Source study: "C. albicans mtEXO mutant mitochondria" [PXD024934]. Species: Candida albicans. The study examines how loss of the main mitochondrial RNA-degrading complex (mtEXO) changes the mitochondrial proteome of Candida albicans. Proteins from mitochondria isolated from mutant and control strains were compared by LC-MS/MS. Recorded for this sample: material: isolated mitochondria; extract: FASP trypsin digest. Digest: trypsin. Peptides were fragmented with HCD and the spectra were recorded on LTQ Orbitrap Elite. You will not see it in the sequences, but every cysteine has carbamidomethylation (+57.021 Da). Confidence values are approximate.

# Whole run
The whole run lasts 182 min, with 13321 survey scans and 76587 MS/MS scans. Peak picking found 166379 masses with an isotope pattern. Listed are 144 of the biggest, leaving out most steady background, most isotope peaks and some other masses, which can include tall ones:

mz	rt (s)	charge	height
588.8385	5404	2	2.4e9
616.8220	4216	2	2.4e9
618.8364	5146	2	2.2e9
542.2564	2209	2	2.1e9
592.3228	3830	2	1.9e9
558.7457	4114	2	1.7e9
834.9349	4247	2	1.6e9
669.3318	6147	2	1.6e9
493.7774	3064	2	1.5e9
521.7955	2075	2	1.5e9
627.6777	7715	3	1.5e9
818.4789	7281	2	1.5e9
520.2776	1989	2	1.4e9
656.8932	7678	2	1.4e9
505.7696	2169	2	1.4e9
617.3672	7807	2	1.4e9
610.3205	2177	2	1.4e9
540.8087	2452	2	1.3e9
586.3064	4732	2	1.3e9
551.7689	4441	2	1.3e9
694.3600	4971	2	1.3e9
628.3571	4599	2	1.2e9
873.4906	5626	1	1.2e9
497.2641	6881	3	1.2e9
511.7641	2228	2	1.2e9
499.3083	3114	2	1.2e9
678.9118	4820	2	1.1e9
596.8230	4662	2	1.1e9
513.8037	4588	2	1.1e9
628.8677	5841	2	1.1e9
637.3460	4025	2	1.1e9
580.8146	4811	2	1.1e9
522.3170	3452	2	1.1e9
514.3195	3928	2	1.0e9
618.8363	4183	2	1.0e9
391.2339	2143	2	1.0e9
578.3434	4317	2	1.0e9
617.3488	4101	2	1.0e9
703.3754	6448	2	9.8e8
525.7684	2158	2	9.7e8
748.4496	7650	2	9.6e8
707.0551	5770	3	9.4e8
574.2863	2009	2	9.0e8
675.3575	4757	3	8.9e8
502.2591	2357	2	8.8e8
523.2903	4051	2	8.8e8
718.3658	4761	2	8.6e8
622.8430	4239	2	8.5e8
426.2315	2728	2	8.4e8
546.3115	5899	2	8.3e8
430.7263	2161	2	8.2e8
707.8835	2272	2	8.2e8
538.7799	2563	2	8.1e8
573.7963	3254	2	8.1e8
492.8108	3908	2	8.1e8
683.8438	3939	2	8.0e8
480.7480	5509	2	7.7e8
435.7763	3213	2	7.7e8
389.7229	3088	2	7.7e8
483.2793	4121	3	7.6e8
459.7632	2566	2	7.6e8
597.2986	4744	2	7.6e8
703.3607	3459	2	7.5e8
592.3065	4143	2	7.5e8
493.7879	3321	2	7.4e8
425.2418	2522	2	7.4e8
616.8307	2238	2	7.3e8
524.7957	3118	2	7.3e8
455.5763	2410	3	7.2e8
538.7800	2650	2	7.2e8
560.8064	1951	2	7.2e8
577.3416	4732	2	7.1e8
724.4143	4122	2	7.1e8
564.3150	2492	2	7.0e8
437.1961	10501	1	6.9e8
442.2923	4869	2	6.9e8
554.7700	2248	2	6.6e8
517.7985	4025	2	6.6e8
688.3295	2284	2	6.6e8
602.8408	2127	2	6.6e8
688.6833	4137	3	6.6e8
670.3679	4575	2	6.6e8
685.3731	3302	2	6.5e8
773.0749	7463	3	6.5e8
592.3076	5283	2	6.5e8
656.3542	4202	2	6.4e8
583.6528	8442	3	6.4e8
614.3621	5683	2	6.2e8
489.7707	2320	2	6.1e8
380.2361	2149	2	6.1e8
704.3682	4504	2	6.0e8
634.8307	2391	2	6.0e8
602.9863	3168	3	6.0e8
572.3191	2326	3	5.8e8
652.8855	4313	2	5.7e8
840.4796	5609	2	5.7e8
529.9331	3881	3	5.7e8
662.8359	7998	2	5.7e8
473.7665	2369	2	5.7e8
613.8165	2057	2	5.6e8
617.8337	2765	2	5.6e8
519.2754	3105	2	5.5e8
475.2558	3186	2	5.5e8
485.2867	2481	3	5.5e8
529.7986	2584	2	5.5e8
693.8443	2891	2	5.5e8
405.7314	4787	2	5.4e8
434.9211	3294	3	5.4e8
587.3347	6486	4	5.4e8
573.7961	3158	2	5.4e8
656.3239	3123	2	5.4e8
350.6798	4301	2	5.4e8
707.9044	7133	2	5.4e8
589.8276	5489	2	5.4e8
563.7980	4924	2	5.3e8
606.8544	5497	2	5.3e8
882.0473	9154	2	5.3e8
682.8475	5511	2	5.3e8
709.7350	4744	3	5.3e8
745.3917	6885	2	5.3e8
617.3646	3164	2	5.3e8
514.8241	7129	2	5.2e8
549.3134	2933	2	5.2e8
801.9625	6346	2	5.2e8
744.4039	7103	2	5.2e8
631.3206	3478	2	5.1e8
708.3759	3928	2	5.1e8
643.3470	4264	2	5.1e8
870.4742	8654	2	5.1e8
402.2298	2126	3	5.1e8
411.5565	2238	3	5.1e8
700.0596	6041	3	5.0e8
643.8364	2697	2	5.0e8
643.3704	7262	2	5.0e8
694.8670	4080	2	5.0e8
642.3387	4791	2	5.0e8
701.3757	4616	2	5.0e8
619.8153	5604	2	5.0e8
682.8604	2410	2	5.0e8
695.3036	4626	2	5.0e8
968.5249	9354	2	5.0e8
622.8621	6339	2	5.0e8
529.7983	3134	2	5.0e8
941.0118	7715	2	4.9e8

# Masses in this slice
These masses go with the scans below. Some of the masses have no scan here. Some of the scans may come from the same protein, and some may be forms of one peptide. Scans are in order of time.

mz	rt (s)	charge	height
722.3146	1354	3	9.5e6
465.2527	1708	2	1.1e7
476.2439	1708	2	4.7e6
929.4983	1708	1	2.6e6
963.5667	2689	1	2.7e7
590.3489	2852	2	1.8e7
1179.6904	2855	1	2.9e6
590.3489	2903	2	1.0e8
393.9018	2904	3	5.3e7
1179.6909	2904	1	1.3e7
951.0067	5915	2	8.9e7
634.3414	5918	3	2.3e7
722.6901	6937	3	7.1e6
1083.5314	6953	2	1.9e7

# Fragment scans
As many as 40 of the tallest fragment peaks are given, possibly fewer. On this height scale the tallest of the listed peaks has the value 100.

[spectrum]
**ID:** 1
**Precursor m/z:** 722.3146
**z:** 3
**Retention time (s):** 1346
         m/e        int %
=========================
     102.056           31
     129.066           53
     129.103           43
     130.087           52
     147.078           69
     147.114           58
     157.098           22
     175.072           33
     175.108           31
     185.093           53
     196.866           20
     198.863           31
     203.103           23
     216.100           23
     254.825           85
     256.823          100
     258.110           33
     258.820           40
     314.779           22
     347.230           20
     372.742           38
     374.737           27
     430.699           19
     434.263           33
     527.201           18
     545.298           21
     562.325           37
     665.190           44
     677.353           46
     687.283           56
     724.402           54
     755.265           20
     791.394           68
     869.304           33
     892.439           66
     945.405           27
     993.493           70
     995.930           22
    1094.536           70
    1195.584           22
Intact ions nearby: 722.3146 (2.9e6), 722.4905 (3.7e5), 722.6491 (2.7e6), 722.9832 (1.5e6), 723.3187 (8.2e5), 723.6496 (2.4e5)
Best candidate: SSTNNDNNTTTTTNDQSSIK, carrying a sodium ion in place of a proton (+21.982 Da) at an undetermined site, 0.90
Assignments: y10 at 1094.536; y9 at 993.493; a2 at 147.078; y7 at 791.394; y8 at 892.439; y1 at 147.114; int. TT-H2O at 185.093; y1-NH3 at 130.087; y6 at 677.353; y1-H2O at 129.103; y5 at 562.325; y4 at 434.263; b8 at 869.304; b3-H2O at 258.110; b2 at 175.072; int. TT-CO at 175.108; y17²⁺ at 945.405; int. TN at 216.100; int. TT at 203.103; y11 at 1195.584; y18²⁺ at 995.930; y5-NH3 at 545.298; y3 at 347.230; b7 at 755.265

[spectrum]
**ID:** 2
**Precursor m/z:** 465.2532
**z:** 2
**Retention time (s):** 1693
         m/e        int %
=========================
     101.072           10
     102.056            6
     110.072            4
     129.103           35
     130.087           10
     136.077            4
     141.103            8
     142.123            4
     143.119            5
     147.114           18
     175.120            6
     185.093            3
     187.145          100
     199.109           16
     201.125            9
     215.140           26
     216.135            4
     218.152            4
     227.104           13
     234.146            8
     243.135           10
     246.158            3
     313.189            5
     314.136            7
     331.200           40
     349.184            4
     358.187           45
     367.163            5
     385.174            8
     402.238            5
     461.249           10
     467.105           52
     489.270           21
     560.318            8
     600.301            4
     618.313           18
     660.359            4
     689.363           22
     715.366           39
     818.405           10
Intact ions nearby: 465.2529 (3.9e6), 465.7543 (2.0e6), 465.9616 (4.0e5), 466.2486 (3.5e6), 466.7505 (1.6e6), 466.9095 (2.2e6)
Best candidate: TLPESAPSK, 0.99
Assignments: a2 at 187.145; y7²⁺ at 358.187; y3 at 331.200; y7 at 715.366; y1-H2O at 129.103; b2 at 215.140; y5 at 489.270; y6 at 618.313; y1 at 147.114; int. PE-CO at 199.109; int. PE at 227.104; y1-NH3 at 130.087; int. PESA at 385.174; y2 at 234.146; int. PES at 314.136; E immonium at 102.056; y3-H2O at 313.189; y4 at 402.238; y7-H2O²⁺ at 349.184; y6-H2O at 600.301; y2-H2O at 216.135; int. PS at 185.093

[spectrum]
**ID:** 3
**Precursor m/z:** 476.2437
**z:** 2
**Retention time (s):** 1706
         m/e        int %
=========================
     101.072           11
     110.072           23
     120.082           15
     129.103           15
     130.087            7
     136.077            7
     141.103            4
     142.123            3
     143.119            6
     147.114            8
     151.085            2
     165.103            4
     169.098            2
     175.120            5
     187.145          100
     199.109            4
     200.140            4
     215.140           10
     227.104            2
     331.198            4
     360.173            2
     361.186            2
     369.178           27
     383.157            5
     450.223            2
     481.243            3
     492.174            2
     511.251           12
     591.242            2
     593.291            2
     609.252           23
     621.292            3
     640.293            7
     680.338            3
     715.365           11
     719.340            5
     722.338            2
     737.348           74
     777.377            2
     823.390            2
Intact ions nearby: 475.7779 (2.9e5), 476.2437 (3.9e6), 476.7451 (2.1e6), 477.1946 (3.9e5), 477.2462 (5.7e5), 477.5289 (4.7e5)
Against scan 2, the neutral mass is about 21.98 Da heavier. Shared peaks include scan 2's b2, y1 and y3. Shifted by that mass, divided by the ion's charge: that scan's y6 to 640.293, y7 to 737.348, y7²⁺ to 369.178.
Best candidate: TLPESAPSK plus a sodium ion in place of a proton (+21.982 Da), site not determined, 0.90
Assignments: a2 at 187.145; y7 at 737.348; y7²⁺ at 369.178; y1-H2O at 129.103; b2 at 215.140; y1 at 147.114; y1-NH3 at 130.087; y6 at 640.293; y7-H2O at 719.340; y3 at 331.198; int. AP-CO at 141.103; b6 at 621.292; int. PE[Cation:Na]SAPS at 591.242; y7-H2O²⁺ at 360.173; a6 at 593.291; int. AP at 169.098

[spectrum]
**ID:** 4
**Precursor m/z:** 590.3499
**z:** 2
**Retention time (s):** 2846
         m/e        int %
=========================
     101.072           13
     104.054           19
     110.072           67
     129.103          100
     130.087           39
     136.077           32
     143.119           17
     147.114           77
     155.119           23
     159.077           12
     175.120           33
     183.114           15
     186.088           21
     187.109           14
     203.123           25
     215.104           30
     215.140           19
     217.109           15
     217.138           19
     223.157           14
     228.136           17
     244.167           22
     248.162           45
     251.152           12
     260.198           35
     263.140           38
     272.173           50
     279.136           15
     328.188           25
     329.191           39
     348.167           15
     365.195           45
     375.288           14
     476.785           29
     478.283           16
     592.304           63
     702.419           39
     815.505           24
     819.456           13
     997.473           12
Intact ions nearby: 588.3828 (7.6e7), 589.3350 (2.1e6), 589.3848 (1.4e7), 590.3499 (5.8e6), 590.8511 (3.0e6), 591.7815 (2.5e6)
Best candidate: LNHILNNITK, 0.99
Assignments: y1-H2O at 129.103; y1 at 147.114; H immonium at 110.072; b3 at 365.195; y2 at 248.162; y6 at 702.419; y1-NH3 at 130.087; y8²⁺ at 476.785; y7 at 815.505; b2 at 228.136; b4 at 478.283; b3-NH3 at 348.167; b7 at 819.456

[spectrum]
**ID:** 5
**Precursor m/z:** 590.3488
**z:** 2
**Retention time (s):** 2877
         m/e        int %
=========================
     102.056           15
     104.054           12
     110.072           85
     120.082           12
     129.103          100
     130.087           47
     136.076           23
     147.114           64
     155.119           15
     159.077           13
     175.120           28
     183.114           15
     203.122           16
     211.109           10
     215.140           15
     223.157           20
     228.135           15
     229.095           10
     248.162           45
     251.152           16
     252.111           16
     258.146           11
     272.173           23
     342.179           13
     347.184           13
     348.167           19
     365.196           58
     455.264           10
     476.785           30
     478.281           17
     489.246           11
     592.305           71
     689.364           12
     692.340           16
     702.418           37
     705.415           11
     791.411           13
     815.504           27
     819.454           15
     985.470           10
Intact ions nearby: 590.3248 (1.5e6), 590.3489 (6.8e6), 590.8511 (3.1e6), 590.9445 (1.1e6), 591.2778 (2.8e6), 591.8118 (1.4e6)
The same precursor as scan 4. The peaks in common include scan 4's b3, b4, b7, y1, y2, y6, y7 and y8²⁺.
Best candidate: LNHILNNITK, 0.99
Assignments: y1-H2O at 129.103; H immonium at 110.072; y1 at 147.114; b3 at 365.196; y1-NH3 at 130.087; y2 at 248.162; y6 at 702.418; y8²⁺ at 476.785; y7 at 815.504; int. HI-CO at 223.157; b3-NH3 at 348.167; b4 at 478.281; int. HI at 251.152; int. NH at 252.111; b7 at 819.454; b2 at 228.135; int. IT at 215.140; int. LNN at 342.179; b3-H2O at 347.184; b6 at 705.415; int. ILNN at 455.264; int. NN at 229.095; b2-NH3 at 211.109

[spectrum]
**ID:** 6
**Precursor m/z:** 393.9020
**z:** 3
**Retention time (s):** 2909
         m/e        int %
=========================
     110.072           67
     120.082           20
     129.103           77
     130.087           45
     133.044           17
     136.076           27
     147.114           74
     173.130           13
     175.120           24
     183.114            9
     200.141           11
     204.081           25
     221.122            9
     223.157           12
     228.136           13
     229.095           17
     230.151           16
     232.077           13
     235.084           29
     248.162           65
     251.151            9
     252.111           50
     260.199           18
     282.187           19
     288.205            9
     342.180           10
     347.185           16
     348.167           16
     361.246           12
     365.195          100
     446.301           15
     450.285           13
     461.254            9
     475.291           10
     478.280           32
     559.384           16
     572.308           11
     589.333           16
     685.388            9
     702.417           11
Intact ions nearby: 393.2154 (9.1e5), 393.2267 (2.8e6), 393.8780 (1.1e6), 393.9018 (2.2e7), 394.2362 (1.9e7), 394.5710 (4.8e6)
The same neutral mass as scan 4, at another charge. The peaks in common include that scan's b2, b3, b4, y1, y2 and y6.
Best candidate: LNHILNNITK, 0.99
Assignments: b3 at 365.195; y1-H2O at 129.103; y1 at 147.114; H immonium at 110.072; y2 at 248.162; int. NH at 252.111; y1-NH3 at 130.087; b4 at 478.280; int. NN at 229.095; y2-H2O at 230.151; b3-H2O at 347.185; y5 at 589.333; b3-NH3 at 348.167; a4 at 450.285; b2 at 228.136; y3 at 361.246; int. HI-CO at 223.157; y6 at 702.417; y5-NH3 at 572.308; a2 at 200.141; y4 at 475.291; int. LNN at 342.180; y6-NH3 at 685.388; int. HI at 251.151; b4-NH3 at 461.254

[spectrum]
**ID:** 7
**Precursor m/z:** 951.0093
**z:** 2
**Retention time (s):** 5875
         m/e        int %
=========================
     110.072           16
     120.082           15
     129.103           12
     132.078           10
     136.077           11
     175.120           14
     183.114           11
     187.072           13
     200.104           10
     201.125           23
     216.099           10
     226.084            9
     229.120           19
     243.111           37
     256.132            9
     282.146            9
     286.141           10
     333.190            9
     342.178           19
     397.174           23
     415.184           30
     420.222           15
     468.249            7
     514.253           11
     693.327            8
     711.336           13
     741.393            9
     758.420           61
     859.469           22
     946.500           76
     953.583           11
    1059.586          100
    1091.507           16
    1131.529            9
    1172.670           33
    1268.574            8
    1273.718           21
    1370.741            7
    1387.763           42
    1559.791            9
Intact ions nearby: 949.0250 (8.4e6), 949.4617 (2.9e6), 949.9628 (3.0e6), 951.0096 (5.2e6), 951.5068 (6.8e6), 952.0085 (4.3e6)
Best candidate: EVADVNTIISTPGAISASR, 0.99
Assignments: y11 at 1059.586; y10 at 946.500; y8 at 758.420; y14 at 1387.763; y12 at 1172.670; b4 at 415.184; a2 at 201.125; b4-H2O at 397.174; y9 at 859.469; y13 at 1273.718; b2 at 229.120; y4 at 420.222; y1 at 175.120; b7-H2O at 711.336; int. AD at 187.072; b5 at 514.253; int. NT at 216.099; int. VAD at 286.141; b3-H2O at 282.146; y8-NH3 at 741.393; y3 at 333.190; int. TPG at 256.132; y14-NH3 at 1370.741

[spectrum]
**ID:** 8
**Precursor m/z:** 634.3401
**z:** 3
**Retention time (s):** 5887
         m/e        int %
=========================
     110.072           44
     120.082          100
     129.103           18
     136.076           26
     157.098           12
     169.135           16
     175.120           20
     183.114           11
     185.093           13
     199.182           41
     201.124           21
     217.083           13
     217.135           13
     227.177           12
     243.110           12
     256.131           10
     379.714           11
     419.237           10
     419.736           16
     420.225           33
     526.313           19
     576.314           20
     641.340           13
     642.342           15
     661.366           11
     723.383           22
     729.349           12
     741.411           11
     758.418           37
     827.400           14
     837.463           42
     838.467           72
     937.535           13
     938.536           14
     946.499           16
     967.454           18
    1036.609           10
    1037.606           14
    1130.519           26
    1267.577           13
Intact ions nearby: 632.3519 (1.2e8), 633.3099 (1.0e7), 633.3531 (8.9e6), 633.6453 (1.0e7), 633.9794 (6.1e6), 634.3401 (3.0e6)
The same neutral mass as scan 7, at another charge and at about the same time. Shared peaks include scan 7's y1, y4, y8 and y10.
Best candidate: EVADVNTIISTPGAISASR, 0.90
Assignments: y8 at 758.418; y4 at 420.225; a2 at 201.124; y1 at 175.120; y10 at 946.499; b7 at 729.349; y7 at 661.366; y8²⁺ at 379.714

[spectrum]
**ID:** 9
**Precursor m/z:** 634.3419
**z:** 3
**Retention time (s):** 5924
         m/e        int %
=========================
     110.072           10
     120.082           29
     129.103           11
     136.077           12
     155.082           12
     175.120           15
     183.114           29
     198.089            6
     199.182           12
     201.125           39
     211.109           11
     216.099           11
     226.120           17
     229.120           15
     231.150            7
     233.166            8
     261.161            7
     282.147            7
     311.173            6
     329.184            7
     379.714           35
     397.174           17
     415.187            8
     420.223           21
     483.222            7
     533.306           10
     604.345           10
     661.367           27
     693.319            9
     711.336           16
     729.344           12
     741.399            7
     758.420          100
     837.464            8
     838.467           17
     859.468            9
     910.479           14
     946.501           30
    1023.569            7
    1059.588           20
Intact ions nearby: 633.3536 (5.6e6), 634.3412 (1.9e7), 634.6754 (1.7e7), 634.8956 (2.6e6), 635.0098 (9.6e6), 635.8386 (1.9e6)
The same neutral mass as scan 7, at another charge. Recurring here: scan 7's b2, b4, y1, y4, y8, y9, y10 and y11.
Best candidate: EVADVNTIISTPGAISASR, 0.99
Assignments: y8 at 758.420; a2 at 201.125; y8²⁺ at 379.714; y10 at 946.501; y7 at 661.367; y4 at 420.223; y11 at 1059.588; b4-H2O at 397.174; int. PGA at 226.120; b7-H2O at 711.336; b2 at 229.120; y1 at 175.120; int. PG at 155.082; b7 at 729.344; int. NT at 216.099; b2-H2O at 211.109; y6 at 604.345; y5 at 533.306; y9 at 859.468; b4 at 415.187; b3-H2O at 282.147; int. NTI at 329.184; y8-NH3 at 741.399; int. NTI-H2O at 311.173; int. NT-H2O at 198.089

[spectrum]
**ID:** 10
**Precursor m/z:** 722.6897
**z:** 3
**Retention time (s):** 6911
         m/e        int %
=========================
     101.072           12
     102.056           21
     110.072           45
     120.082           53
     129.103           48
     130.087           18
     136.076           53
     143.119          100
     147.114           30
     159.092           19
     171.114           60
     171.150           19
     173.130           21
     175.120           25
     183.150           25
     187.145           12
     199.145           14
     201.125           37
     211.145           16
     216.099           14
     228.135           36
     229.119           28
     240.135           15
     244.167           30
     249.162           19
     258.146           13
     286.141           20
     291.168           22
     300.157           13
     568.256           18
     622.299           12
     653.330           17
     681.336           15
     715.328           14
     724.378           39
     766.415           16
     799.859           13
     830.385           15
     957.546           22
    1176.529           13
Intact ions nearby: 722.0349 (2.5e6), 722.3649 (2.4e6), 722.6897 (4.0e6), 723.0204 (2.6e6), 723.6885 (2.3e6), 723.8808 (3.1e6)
Best candidate: GIEYLDLEEEQLNTVEGSK, 0.60
Assignments: a2 at 143.119; b2 at 171.114; Y immonium at 136.076; y1-H2O at 129.103; y1 at 147.114; y3 at 291.168; E immonium at 102.056; int. VEG at 286.141; y1-NH3 at 130.087; b3 at 300.157; Q immonium at 101.072

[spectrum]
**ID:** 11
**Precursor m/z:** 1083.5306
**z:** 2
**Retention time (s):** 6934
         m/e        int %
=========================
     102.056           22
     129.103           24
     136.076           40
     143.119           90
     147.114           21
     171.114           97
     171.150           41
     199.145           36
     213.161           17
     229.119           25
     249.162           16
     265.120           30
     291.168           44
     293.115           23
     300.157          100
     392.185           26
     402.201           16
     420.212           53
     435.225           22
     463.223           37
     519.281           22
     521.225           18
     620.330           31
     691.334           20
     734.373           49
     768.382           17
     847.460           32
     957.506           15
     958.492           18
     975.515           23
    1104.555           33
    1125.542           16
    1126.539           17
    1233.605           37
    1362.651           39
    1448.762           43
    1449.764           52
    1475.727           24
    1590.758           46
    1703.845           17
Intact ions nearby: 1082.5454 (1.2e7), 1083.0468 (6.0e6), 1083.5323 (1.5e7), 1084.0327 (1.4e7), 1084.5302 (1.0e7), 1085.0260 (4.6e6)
Best candidate: GIEYLDLEEEQLNTVEGSK, 0.99
Assignments: b3 at 300.157; b2 at 171.114; a2 at 143.119; y4 at 420.212; y7 at 734.373; y14 at 1590.758; y3 at 291.168; Y immonium at 136.076; y12 at 1362.651; y11 at 1233.605; b4 at 463.223; y10 at 1104.555; y8 at 847.460; y6 at 620.330; int. EY-CO at 265.120; int. YLD at 392.185; int. LD at 229.119; y13 at 1475.727; y1-H2O at 129.103; int. EY at 293.115; y9 at 975.515; y5 at 519.281; a4 at 435.225; E immonium at 102.056; y1 at 147.114; b6 at 691.334; y9-NH3 at 958.492; int. EYLD at 521.225; y15 at 1703.845; y4-H2O at 402.201; y9-H2O at 957.506

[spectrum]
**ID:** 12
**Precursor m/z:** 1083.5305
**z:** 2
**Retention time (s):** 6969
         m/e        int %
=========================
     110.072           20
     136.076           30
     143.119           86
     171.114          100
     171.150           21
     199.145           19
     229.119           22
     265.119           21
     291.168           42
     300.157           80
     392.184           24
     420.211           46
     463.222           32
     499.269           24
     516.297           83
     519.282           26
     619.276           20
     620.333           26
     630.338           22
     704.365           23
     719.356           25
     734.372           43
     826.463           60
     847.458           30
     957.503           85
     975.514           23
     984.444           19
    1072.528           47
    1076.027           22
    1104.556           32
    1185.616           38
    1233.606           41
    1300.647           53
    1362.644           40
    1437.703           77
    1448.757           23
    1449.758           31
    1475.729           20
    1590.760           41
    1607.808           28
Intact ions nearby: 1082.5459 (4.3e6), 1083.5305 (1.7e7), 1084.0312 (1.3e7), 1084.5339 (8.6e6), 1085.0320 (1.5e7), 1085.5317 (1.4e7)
Same precursor as scan 11. Recurring here: scan 11's y7, y8, y9, y10, y11, y12, y13 and y14.
Best candidate: GIEYLDLEEEQLNTVEGSK, 0.99
Assignments: b2 at 171.114; a2 at 143.119; y9-H2O at 957.503; b3 at 300.157; y4 at 420.211; y7 at 734.372; y3 at 291.168; y11 at 1233.606; y14 at 1590.760; y12 at 1362.644; y10 at 1104.556; b4 at 463.222; y8 at 847.458; Y immonium at 136.076; y6 at 620.333; y5 at 519.282; int. YLD at 392.184; y9 at 975.514; int. LD at 229.119; y13 at 1475.729

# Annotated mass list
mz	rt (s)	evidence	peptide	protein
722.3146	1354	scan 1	SSTNNDNNTTTTTNDQSSIK with a sodium ion in place of a proton (+21.982 Da); the site is not settled	TIM23
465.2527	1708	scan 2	TLPESAPSK	TIM23
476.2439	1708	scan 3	TLPESAPSK and a sodium ion in place of a proton (+21.982 Da), position not fixed by the fragments	TIM23
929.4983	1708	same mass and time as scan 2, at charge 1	TLPESAPSK	TIM23
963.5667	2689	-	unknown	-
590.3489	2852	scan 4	LNHILNNITK	TIM23
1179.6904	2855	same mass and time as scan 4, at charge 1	LNHILNNITK	TIM23
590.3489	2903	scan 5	LNHILNNITK	TIM23
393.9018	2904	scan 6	LNHILNNITK	TIM23
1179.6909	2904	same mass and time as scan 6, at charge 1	LNHILNNITK	TIM23
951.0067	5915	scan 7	EVADVNTIISTPGAISASR	TIM23
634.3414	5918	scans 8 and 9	EVADVNTIISTPGAISASR	TIM23
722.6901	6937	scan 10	GIEYLDLEEEQLNTVEGSK (uncertain)	TIM23, if the peptide is right
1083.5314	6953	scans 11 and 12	GIEYLDLEEEQLNTVEGSK	TIM23

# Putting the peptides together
- Scans 1, 2, 3, 4, 5, 6, 7, 8, 9, 11 and 12: 5 peptides of Mitochondrial import inner membrane translocase subunit TIM23 (TIM23, Q59YG5). These scans cover residues 8-27, 36-54, 64-82, 120-128 and 131-140 of its 218 residues. Scan 10 may belong here too.